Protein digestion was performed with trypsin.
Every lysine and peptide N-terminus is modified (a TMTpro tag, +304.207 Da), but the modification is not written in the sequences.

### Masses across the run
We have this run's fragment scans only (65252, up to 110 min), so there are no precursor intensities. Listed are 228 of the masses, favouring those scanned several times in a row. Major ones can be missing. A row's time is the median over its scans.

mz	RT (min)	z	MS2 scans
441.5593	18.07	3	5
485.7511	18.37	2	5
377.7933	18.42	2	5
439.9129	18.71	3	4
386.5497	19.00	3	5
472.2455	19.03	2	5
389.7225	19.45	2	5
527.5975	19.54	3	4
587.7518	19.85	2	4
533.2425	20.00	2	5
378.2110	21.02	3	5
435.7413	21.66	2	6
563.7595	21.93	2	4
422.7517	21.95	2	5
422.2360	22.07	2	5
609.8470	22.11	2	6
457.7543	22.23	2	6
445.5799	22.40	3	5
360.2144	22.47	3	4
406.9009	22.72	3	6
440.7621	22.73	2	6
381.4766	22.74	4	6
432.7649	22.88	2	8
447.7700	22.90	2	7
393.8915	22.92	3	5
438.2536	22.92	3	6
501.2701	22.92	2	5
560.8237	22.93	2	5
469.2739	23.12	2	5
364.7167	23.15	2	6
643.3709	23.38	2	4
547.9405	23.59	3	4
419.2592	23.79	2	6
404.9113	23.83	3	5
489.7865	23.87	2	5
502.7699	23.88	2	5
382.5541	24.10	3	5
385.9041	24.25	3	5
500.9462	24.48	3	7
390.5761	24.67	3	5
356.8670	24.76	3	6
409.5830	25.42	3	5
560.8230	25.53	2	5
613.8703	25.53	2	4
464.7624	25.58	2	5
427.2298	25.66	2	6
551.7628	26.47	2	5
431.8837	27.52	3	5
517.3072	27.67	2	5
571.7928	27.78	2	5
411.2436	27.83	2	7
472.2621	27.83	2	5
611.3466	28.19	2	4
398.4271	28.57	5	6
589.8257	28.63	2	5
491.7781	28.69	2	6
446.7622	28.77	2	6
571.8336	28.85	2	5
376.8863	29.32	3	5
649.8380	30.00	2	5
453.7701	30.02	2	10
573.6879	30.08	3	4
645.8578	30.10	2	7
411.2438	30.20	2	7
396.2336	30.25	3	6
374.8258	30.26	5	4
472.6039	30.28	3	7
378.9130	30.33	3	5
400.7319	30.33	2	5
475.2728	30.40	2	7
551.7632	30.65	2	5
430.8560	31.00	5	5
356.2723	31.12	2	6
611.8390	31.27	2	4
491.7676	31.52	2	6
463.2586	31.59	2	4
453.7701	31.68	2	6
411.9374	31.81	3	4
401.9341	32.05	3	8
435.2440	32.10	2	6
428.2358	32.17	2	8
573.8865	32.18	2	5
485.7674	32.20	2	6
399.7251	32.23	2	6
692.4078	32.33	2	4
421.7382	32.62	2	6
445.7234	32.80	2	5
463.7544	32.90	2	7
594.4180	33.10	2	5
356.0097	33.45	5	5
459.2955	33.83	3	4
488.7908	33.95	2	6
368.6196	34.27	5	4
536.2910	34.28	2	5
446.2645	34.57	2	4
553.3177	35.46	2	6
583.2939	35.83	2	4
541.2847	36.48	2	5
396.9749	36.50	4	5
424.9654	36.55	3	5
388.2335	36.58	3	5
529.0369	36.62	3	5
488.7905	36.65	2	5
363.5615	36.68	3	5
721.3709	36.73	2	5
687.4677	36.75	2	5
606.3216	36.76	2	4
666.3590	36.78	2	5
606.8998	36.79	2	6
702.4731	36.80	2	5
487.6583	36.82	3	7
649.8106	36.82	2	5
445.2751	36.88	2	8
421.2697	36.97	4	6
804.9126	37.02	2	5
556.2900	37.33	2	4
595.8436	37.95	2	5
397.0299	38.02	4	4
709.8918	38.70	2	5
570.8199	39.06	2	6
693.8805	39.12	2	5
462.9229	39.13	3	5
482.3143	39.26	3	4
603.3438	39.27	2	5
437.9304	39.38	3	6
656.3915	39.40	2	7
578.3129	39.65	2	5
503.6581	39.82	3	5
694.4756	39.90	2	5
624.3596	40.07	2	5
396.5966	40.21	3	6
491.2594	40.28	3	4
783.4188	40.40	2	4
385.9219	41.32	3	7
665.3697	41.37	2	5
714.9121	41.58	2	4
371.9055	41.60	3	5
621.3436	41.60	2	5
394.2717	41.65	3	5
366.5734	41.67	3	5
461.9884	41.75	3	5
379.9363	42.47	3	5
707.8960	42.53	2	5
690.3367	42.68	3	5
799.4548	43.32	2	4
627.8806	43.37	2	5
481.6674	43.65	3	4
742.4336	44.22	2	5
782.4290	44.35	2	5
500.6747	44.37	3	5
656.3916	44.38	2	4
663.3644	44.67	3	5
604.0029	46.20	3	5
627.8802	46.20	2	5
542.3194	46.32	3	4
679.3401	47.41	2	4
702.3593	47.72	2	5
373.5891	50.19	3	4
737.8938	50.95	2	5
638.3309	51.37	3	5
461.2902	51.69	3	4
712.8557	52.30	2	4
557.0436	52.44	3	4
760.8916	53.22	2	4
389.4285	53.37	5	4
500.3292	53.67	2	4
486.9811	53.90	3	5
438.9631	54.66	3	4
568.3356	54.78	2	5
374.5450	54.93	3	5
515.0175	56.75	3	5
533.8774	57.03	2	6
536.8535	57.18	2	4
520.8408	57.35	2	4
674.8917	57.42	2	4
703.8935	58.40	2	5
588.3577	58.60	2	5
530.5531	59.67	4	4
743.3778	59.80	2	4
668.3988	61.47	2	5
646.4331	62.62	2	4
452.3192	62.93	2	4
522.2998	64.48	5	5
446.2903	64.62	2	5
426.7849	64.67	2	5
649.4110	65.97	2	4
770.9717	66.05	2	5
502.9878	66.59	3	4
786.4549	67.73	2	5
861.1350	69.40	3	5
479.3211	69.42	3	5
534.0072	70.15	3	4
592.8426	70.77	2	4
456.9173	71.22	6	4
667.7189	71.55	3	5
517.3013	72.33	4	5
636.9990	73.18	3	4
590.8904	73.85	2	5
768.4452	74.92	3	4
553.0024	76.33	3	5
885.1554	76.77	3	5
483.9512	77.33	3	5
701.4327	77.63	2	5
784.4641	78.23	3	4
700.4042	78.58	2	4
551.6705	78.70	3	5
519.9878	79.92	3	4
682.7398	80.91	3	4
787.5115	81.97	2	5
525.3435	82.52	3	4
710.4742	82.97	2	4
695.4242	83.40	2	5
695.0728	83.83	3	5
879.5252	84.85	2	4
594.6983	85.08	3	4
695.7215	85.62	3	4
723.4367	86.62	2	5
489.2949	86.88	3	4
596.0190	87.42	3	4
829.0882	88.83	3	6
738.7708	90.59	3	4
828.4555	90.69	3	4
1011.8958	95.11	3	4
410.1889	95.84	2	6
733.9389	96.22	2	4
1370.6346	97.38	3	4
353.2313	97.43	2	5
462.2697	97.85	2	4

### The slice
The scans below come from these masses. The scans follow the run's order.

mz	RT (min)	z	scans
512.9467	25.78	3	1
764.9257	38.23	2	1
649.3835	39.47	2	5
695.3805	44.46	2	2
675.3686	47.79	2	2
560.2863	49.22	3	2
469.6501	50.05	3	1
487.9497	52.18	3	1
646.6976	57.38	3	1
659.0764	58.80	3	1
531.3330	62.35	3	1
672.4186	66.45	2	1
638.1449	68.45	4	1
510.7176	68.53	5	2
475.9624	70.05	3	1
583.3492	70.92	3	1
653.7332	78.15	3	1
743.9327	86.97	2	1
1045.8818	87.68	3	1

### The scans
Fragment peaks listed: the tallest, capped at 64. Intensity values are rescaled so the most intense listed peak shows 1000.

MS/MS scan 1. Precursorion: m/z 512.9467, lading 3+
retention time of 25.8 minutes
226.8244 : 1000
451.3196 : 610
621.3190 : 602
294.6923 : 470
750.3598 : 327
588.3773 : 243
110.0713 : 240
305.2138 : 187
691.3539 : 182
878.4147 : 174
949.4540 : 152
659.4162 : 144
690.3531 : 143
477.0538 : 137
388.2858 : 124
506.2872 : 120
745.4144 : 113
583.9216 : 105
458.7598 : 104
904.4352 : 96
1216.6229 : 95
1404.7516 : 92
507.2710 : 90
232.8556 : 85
What each peak is:
110.0713 → immonium H
294.6923 → y2++
305.2138 → whole tag
451.3196 → y1
458.7598 → y5++
506.2872 → b3
507.2710 → p-NH3+++
588.3773 → y2
621.3190 → b4
659.4162 → y3
750.3598 → b5
878.4147 → b6
949.4540 → b7
Candidate: GGSDEQAHK, high, 99%

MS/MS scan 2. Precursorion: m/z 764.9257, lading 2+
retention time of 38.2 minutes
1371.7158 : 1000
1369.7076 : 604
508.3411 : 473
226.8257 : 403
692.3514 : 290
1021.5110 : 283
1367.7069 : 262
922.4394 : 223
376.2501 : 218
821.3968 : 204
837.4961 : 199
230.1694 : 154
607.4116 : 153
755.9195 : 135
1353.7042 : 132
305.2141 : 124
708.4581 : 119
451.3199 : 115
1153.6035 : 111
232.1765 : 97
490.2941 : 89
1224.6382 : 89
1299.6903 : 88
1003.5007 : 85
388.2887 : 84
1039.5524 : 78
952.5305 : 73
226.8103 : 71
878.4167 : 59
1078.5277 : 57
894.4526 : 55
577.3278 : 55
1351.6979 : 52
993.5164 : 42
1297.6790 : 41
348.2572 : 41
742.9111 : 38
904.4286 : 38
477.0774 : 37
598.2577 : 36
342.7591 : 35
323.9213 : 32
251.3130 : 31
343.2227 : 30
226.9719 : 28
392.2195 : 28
What each peak is:
305.2141 → whole tag
348.2572 → a1
376.2501 → b1
451.3199 → y1
490.2941 → b2
508.3411 → y2
577.3278 → b3
607.4116 → y3
692.3514 → b4
708.4581 → y4
755.9195 → p-H2O++
821.3968 → b5
837.4961 → y5
894.4526 → a6
904.4286 → b6-H2O
922.4394 → b6
952.5305 → y6
993.5164 → a7
1003.5007 → b7-H2O
1021.5110 → b7
1039.5524 → y7
1078.5277 → b8
1153.6035 → y8
Candidate: ANSDETVGK, high, 99%

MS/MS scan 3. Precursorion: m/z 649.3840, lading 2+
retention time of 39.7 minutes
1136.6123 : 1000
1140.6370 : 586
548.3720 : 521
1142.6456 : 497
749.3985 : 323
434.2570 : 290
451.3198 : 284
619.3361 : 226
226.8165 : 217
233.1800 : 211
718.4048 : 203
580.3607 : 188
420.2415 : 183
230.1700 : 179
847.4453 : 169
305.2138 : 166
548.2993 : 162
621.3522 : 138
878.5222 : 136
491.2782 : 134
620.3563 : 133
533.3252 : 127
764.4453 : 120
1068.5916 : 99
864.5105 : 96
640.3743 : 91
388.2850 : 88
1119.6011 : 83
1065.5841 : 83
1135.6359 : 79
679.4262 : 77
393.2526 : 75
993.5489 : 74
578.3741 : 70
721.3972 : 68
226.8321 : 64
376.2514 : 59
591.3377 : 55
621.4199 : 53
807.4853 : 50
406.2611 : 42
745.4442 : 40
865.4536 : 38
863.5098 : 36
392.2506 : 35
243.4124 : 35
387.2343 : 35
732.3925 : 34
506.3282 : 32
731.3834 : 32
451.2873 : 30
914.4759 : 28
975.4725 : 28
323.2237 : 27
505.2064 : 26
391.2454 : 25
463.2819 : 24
What each peak is:
305.2138 → whole tag
392.2506 → a1
420.2415 → b1
451.3198 → y1
463.2819 → a2
491.2782 → b2
548.2993 → b3
580.3607 → y2
591.3377 → a4
619.3361 → b4
640.3743 → p-H2O++
679.4262 → y3
718.4048 → b5
807.4853 → y5
847.4453 → b6
878.5222 → y6
Candidate: DAGAVEK, high, 99%

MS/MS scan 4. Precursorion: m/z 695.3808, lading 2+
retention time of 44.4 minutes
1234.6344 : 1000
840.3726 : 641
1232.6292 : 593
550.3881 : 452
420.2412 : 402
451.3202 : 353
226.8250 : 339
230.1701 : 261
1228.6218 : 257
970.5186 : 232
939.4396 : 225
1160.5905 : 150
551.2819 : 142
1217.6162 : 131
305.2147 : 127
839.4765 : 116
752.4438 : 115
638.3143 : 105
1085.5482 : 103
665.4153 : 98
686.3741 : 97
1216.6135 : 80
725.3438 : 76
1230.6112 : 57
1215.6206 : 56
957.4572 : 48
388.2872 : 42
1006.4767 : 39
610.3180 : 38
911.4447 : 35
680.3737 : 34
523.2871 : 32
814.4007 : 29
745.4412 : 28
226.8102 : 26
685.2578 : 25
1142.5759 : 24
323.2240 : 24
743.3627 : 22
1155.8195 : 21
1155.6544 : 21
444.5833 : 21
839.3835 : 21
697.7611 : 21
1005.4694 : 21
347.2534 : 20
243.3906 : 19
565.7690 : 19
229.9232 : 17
What each peak is:
305.2147 → whole tag
420.2412 → b1
451.3202 → y1
523.2871 → a2
550.3881 → y2
551.2819 → b2
610.3180 → a3
638.3143 → b3
665.4153 → y3
686.3741 → p-H2O++
725.3438 → b4
752.4438 → y4
839.4765 → y5
840.3726 → b5
911.4447 → a6
939.4396 → b6
970.5186 → y6
Candidate: DMSSDVK, high, 99%

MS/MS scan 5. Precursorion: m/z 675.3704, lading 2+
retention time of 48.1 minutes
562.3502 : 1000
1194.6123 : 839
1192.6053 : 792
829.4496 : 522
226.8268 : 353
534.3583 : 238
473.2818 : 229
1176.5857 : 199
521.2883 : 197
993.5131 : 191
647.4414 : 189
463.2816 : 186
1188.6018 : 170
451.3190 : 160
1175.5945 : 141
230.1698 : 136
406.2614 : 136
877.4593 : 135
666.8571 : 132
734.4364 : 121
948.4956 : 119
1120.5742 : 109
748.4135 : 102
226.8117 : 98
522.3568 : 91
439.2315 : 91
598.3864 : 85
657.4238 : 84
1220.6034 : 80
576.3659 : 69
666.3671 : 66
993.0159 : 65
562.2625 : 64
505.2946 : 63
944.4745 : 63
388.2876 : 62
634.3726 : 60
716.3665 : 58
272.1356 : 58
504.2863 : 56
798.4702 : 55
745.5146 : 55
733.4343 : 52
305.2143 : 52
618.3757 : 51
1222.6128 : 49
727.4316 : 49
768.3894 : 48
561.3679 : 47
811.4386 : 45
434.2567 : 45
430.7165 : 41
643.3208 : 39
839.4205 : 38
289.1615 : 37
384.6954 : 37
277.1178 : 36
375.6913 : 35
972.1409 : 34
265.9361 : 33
What each peak is:
305.2143 → whole tag
406.2614 → a1
434.2567 → b1
521.2883 → b2
634.3726 → b3
666.3671 → p-H2O++
666.8571 → p-NH3++
716.3665 → y6
748.4135 → b4
811.4386 → y7-H2O
829.4496 → y7
Candidate: ESLNNDVVR, very low, 25%; else other, medium, 75%

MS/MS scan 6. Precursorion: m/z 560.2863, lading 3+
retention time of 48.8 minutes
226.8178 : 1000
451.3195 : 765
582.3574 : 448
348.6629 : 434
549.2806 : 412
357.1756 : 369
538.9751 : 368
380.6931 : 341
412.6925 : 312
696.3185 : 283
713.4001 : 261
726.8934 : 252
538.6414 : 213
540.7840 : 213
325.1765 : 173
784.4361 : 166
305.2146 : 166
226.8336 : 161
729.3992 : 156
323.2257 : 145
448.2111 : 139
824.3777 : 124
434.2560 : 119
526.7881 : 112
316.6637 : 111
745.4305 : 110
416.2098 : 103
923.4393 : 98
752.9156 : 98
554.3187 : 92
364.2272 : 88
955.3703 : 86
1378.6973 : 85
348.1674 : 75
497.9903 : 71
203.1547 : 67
What each peak is:
305.2146 → whole tag
434.2560 → b1
451.3195 → y1
549.2806 → b2
582.3574 → y2
696.3185 → b3
713.4001 → y3
784.4361 → y4
824.3777 → b4
Candidate: EDM(+15.99)QAAMMK, high, 99%

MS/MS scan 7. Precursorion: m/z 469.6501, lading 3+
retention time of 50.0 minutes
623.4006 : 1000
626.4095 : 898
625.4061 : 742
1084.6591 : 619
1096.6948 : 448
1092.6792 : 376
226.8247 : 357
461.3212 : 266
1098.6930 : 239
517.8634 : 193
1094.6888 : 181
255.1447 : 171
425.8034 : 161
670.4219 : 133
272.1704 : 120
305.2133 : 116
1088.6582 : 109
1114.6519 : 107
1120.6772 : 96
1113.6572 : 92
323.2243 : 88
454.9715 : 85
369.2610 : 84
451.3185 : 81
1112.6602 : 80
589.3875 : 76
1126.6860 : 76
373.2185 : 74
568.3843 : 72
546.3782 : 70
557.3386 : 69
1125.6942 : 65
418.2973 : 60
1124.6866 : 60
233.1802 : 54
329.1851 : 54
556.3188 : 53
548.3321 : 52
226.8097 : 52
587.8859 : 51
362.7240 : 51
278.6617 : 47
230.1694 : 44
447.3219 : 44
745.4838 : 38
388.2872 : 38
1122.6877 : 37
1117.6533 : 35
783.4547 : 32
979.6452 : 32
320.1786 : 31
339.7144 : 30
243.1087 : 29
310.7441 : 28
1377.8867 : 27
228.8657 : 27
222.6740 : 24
What each peak is:
255.1447 → y2-NH3
272.1704 → y2
305.2133 → whole tag
369.2610 → b1++
373.2185 → y3
425.8034 → b2++
461.3212 → b3++
517.8634 → b4++
557.3386 → y5
568.3843 → b5++
670.4219 → y6
Candidate: KIAITPR, high, 98%

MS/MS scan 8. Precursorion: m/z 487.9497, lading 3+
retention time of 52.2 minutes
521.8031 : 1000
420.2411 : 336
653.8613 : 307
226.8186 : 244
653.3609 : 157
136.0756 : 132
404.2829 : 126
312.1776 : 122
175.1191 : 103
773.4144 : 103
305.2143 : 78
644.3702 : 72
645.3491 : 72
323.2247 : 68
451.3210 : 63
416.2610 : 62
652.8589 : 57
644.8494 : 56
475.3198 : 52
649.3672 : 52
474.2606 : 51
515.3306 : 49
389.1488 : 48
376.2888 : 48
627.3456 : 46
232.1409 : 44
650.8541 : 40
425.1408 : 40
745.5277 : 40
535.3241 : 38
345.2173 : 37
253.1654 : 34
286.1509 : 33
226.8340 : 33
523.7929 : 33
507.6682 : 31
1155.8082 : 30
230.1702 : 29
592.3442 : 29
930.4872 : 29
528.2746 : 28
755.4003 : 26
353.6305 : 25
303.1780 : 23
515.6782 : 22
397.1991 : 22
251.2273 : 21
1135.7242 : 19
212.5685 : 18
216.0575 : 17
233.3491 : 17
What each peak is:
175.1191 → y1
232.1409 → y2
286.1509 → y3-NH3
303.1780 → y3
305.2143 → whole tag
345.2173 → b3++
416.2610 → y4
420.2411 → b1
474.2606 → b5++
515.3306 → y5
521.8031 → y9++
523.7929 → b6++
528.2746 → int(LREE)
627.3456 → y6-NH3
644.3702 → y6
755.4003 → y7-H2O
773.4144 → y7
930.4872 → b5-NH3
Candidate: DLREEVLAGR, high, 99%

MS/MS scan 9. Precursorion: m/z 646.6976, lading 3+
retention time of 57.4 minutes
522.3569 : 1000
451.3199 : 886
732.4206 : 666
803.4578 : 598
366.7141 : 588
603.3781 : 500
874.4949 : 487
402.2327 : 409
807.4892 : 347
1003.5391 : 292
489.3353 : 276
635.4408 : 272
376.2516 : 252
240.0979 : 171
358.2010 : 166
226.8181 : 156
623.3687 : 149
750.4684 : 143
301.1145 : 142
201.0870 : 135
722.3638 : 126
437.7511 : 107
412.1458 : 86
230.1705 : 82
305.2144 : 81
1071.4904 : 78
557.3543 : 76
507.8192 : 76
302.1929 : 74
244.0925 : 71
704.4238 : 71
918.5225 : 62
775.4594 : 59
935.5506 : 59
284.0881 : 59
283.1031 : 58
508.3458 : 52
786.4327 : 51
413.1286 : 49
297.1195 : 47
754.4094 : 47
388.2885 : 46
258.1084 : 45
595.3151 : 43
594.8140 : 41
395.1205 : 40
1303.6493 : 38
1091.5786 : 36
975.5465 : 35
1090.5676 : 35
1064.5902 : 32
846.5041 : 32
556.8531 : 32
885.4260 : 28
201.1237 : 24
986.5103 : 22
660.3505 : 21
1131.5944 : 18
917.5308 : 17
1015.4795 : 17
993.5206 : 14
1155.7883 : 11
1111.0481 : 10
What each peak is:
201.0870 → int(EA)
240.0979 → int(EQ-H2O)
244.0925 → int(NE)
258.1084 → int(EQ)
301.1145 → int(QGD)
305.2144 → whole tag
376.2516 → b1
451.3199 → y1
489.3353 → b2
522.3569 → y2
603.3781 → b3
635.4408 → y3
704.4238 → a4
732.4206 → b4
750.4684 → y4
775.4594 → a5
786.4327 → b5-NH3
803.4578 → b5
807.4892 → y5
846.5041 → a6
874.4949 → b6
917.5308 → y6-H2O
918.5225 → y6-NH3
935.5506 → y6
975.5465 → a7
986.5103 → b7-NH3
1003.5391 → b7
1064.5902 → y7
1131.5944 → b8
1303.6493 → b10
Candidate: ALNEAAEQGDLAK, high, 99%

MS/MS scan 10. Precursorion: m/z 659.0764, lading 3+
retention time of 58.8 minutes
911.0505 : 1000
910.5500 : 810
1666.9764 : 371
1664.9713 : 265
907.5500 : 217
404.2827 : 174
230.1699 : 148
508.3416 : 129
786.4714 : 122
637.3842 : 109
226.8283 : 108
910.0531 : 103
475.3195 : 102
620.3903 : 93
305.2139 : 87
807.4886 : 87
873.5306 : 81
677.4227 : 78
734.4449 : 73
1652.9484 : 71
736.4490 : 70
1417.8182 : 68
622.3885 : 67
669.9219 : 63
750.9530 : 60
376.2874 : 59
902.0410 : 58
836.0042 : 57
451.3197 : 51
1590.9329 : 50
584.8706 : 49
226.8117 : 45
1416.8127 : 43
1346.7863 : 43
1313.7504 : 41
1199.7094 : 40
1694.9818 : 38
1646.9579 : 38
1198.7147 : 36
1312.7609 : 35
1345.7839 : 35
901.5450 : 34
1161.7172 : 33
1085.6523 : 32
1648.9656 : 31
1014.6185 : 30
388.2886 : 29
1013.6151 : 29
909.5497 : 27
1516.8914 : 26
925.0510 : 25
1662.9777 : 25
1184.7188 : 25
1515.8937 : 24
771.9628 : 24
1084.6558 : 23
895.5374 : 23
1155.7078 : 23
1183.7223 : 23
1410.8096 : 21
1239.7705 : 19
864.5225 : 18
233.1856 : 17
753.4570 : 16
What each peak is:
305.2139 → whole tag
376.2874 → a1
404.2827 → b1
451.3197 → y1
475.3195 → b2
508.3416 → y2
584.8706 → b6++
620.3903 → b7++
622.3885 → b3
637.3842 → y3
669.9219 → b8++
677.4227 → y8++
734.4449 → b9++
736.4490 → y4
750.9530 → y9++
786.4714 → y10++
807.4886 → y5
1239.7705 → b7
Candidate: VAFGGKAVEGK, high, 98%

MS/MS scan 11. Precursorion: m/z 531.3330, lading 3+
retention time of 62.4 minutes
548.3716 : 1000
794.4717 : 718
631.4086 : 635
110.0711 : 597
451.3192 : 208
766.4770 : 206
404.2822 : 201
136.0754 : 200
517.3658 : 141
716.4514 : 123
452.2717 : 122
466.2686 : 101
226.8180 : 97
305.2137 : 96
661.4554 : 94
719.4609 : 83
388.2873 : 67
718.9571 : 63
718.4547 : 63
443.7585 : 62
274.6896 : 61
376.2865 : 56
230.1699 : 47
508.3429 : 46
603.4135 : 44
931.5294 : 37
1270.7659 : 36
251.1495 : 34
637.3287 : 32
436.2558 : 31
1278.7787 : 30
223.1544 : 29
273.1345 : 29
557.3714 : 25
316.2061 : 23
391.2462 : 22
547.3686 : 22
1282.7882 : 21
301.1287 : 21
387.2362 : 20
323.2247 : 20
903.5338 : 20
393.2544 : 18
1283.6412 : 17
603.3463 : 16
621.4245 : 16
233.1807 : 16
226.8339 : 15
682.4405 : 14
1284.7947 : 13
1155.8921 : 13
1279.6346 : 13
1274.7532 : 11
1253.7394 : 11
What each peak is:
110.0711 → immonium H
136.0754 → immonium Y
223.1544 → int(HL-CO)
251.1495 → int(HL)
273.1345 → int(YH-CO)
274.6896 → y2++
301.1287 → int(YH)
305.2137 → whole tag
376.2865 → a1
391.2462 → y4-NH3++
404.2822 → b1
451.3192 → y1
466.2686 → b5++
517.3658 → b2
548.3716 → y2
603.4135 → a3
631.4086 → b3
661.4554 → y3
766.4770 → a4
794.4717 → b4
903.5338 → a5
931.5294 → b5
Candidate: VINYHLPK, high, 99%

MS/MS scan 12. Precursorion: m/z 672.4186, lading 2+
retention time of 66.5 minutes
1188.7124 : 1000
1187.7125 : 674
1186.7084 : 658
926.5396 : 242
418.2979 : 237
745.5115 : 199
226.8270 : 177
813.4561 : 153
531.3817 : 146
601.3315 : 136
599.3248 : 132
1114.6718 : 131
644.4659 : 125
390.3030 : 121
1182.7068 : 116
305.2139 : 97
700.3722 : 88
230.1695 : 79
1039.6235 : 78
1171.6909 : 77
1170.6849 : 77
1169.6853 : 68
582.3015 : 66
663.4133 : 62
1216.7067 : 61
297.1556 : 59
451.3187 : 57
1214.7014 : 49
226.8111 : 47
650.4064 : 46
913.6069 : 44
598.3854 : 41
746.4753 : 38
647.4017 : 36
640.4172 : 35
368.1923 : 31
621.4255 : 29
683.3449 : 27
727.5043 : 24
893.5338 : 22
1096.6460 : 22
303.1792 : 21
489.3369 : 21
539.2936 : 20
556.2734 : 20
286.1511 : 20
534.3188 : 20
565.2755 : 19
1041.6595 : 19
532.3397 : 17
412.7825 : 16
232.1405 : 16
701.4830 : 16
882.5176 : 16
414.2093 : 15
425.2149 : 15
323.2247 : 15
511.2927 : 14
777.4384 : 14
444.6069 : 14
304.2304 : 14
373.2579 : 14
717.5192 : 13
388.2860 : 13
What each peak is:
232.1405 → y2
286.1511 → y3-NH3
297.1556 → int(PAQ)
303.1792 → y3
305.2139 → whole tag
368.1923 → int(PAQA)
390.3030 → a1
414.2093 → y4-NH3
418.2979 → b1
425.2149 → int(PAQAG)
531.3817 → b2
582.3015 → y6-NH3
599.3248 → y6
644.4659 → b3
663.4133 → p-H2O++
683.3449 → y7-NH3
700.3722 → y7
717.5192 → a4
727.5043 → b4-H2O
745.5115 → b4
813.4561 → y8
913.6069 → b6
926.5396 → y9
1041.6595 → b7
Candidate: LLLTPAQAGR, high, 99%

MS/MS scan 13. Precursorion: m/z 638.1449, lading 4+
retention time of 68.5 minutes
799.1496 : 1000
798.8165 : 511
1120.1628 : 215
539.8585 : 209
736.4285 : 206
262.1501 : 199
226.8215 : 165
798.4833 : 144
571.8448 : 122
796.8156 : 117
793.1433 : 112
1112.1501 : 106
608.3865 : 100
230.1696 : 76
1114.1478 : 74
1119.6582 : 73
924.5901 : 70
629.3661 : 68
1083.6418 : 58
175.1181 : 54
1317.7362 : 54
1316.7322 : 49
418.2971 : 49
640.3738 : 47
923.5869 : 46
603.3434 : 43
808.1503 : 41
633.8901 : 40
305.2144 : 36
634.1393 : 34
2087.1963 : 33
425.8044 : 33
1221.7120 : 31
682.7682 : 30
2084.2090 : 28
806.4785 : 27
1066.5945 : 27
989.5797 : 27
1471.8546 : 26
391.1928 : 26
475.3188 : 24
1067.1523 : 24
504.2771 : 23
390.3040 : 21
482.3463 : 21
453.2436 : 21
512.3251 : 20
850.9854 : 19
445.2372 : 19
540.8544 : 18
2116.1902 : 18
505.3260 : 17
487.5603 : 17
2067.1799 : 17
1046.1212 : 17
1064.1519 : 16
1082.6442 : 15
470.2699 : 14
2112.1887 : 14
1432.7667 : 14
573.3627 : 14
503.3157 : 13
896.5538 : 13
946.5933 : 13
What each peak is:
175.1181 → y1
262.1501 → y2
305.2144 → whole tag
390.3040 → a1
391.1928 → y3
418.2971 → b1
425.8044 → b2++
482.3463 → b3++
504.2771 → y4
539.8585 → b4++
603.3434 → y5
608.3865 → b5++
633.8901 → p-NH3++++
634.1393 → p-NH3++++ M+1
682.7682 → b10+++
736.4285 → y10++
798.4833 → int(KLDH)
1221.7120 → y8
1471.8546 → y10
Candidate: LKLDHLGKEVLESR, high, 99%

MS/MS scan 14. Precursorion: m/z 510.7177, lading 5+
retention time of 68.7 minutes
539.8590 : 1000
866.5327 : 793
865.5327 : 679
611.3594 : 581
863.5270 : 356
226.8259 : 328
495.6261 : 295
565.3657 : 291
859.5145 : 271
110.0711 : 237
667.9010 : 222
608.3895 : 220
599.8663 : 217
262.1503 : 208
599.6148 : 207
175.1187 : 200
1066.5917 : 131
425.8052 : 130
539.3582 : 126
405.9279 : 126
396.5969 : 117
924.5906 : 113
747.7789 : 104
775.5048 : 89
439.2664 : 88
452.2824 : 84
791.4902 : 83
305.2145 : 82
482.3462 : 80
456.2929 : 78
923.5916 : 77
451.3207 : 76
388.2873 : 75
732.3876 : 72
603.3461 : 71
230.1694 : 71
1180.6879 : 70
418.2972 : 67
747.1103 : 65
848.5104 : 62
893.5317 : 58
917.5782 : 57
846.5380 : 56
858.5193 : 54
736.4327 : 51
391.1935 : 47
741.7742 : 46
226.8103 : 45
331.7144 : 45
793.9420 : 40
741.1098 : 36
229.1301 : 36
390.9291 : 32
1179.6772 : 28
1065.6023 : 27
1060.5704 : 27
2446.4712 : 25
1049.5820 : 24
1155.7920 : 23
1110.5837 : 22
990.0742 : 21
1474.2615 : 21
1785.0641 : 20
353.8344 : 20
The same neutral mass as scan 13, in a different charge state and at about the same time. The peaks in common include scan 13's b3++, b4++, b5++, y1, y2, y3, y5 and y10++.
What each peak is:
110.0711 → immonium H
175.1187 → y1
262.1503 → y2
305.2145 → whole tag
391.1935 → y3
405.9279 → b5+++
418.2972 → b1
425.8052 → b2++
482.3462 → b3++
539.8590 → b4++
603.3461 → y5
608.3895 → b5++
611.3594 → y8++
667.9010 → y9++
732.3876 → y6
736.4327 → y10++
793.9420 → y11++
Candidate: LKLDHLGKEVLESR, high, 99%

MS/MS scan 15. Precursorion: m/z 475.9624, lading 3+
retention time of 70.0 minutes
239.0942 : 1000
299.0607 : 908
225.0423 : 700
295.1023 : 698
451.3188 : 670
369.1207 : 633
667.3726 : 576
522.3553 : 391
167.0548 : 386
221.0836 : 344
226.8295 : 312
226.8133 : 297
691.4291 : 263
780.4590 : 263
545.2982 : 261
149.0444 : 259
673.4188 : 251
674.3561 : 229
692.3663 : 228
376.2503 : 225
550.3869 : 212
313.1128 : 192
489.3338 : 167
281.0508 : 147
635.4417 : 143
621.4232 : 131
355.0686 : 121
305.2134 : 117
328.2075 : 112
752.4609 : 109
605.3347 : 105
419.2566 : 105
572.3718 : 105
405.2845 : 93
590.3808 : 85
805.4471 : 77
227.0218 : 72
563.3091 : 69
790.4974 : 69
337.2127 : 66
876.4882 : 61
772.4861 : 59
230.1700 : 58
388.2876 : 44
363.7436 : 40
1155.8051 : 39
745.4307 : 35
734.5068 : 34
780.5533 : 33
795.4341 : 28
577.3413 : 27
What each peak is:
305.2134 → whole tag
419.2566 → b1
451.3188 → y1
550.3869 → y2
577.3413 → a2
605.3347 → b2
621.4232 → y3
674.3561 → b3-H2O
692.3663 → b3
734.5068 → y4
805.4471 → b4
876.4882 → b5
Candidate: NWSLAVK, high, 99%

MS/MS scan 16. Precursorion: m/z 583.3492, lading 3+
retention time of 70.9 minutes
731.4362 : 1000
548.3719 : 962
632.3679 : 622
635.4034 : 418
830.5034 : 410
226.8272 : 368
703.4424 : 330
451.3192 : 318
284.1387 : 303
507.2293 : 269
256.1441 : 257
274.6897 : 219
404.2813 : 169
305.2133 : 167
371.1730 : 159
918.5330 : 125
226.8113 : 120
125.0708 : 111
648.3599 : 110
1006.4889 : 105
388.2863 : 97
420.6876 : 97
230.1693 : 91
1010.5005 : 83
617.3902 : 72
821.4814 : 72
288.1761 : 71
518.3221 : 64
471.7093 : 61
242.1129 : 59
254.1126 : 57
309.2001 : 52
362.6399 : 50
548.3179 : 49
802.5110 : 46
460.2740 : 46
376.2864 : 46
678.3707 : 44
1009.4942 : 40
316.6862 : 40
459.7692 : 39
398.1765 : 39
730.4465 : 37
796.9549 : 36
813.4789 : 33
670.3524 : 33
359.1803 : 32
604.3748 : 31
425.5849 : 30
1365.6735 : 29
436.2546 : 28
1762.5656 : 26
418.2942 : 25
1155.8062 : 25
What each peak is:
256.1441 → int(PW-CO)
274.6897 → y2++
284.1387 → int(PW)
305.2133 → whole tag
309.2001 → y3-H2O++
371.1730 → int(PWS)
376.2864 → a1
404.2813 → b1
451.3192 → y1
459.7692 → y5++
460.2740 → y5++ M+1
518.3221 → b2
548.3719 → y2
604.3748 → a4
617.3902 → y3-H2O
632.3679 → b4
635.4034 → y3
703.4424 → a5
731.4362 → b5
802.5110 → a6
813.4789 → b6-NH3
821.4814 → y4
830.5034 → b6
918.5330 → y5
Candidate: VNGGVVPWSPK, high, 99%

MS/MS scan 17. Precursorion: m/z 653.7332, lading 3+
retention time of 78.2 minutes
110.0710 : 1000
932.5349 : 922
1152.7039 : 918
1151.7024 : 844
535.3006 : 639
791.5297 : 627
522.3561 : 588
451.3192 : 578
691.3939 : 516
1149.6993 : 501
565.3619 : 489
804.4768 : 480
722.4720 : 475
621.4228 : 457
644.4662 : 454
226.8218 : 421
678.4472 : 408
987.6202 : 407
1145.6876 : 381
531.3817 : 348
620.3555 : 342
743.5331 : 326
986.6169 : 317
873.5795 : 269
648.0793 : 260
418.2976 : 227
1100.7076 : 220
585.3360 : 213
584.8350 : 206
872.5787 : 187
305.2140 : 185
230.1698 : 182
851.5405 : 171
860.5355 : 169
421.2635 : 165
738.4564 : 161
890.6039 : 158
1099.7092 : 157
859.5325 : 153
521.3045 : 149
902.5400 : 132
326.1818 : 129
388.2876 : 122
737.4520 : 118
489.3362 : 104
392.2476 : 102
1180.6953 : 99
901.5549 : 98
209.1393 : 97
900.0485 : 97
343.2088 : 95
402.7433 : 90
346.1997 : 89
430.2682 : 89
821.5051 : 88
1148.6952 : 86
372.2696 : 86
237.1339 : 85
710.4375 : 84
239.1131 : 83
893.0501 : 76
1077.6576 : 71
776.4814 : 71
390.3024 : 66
What each peak is:
110.0710 → immonium H
305.2140 → whole tag
392.2476 → b1
451.3192 → y1
535.3006 → b7++
565.3619 → y2
584.8350 → b8++
585.3360 → b8++ M+1
620.3555 → b3
678.4472 → y3
691.3939 → b4
776.4814 → a5
791.5297 → y4
804.4768 → b5
873.5795 → y5-NH3
890.6039 → y5
932.5349 → b6
Candidate: SIDALQHVLINK, high, 99%

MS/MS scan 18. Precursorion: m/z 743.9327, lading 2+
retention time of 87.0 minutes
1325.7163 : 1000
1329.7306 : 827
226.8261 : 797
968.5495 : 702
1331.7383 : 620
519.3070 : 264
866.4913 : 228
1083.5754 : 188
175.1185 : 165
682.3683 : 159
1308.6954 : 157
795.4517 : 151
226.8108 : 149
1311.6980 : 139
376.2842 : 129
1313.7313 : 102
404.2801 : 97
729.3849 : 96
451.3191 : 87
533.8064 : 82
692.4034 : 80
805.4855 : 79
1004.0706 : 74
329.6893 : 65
What each peak is:
175.1185 → y1
376.2842 → a1
404.2801 → b1
519.3070 → b2
682.3683 → b3
692.4034 → y6
795.4517 → b4
805.4855 → y7
866.4913 → b5
968.5495 → y8
1083.5754 → y9
Candidate: VDYIALSFVR, high, 99%

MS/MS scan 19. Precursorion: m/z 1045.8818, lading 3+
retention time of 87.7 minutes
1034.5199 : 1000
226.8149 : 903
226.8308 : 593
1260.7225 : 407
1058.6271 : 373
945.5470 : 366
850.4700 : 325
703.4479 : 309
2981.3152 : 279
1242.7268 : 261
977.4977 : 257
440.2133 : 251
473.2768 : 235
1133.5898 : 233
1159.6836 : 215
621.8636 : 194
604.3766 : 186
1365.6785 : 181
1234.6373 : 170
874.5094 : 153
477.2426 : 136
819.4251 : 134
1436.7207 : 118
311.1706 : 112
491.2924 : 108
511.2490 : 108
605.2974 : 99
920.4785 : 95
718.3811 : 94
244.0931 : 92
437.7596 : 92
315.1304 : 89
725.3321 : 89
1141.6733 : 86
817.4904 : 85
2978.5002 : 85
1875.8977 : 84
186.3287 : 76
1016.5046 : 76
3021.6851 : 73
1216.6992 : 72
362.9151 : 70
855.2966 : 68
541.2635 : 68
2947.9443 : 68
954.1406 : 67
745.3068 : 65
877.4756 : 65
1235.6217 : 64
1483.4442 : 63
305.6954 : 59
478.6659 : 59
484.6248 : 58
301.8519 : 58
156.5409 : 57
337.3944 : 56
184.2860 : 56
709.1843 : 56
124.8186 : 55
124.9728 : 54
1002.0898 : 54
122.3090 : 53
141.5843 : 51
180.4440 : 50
What each peak is:
244.0931 → int(NE)
311.1706 → int(PVN)
315.1304 → int(NEA)
440.2133 → int(PVNE)
477.2426 → y4
491.2924 → b1
511.2490 → int(PVNEA)
604.3766 → b2
605.2974 → y5
703.4479 → b3
718.3811 → y6
817.4904 → b5
819.4251 → y7
874.5094 → b6
920.4785 → y8
945.5470 → b7
977.4977 → y9
1016.5046 → y10-H2O
1034.5199 → y10
1058.6271 → b8
1133.5898 → y11
1141.6733 → b9-H2O
1159.6836 → b9
1234.6373 → y12
1242.7268 → b10-H2O
1260.7225 → b10
1365.6785 → y13
1436.7207 → y14
1875.8977 → y18
Candidate: WLVGGGALTTPVNEAMTVGGTTLQSQSR, high, 99%

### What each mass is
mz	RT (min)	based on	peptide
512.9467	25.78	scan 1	GGSDEQAHK
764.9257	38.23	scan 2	ANSDETVGK
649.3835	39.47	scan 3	DAGAVEK
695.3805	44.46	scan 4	DMSSDVK
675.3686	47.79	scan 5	ESLNNDVVR (only a guess)
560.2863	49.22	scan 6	EDM(+15.99)QAAMMK
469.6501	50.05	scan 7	KIAITPR
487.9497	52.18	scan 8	DLREEVLAGR
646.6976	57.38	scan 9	ALNEAAEQGDLAK
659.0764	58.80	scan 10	VAFGGKAVEGK
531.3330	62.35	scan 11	VINYHLPK
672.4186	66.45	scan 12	LLLTPAQAGR
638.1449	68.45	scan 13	LKLDHLGKEVLESR
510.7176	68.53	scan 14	LKLDHLGKEVLESR
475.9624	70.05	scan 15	NWSLAVK
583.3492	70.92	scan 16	VNGGVVPWSPK
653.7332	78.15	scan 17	SIDALQHVLINK
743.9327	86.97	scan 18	VDYIALSFVR
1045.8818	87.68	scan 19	WLVGGGALTTPVNEAMTVGGTTLQSQSR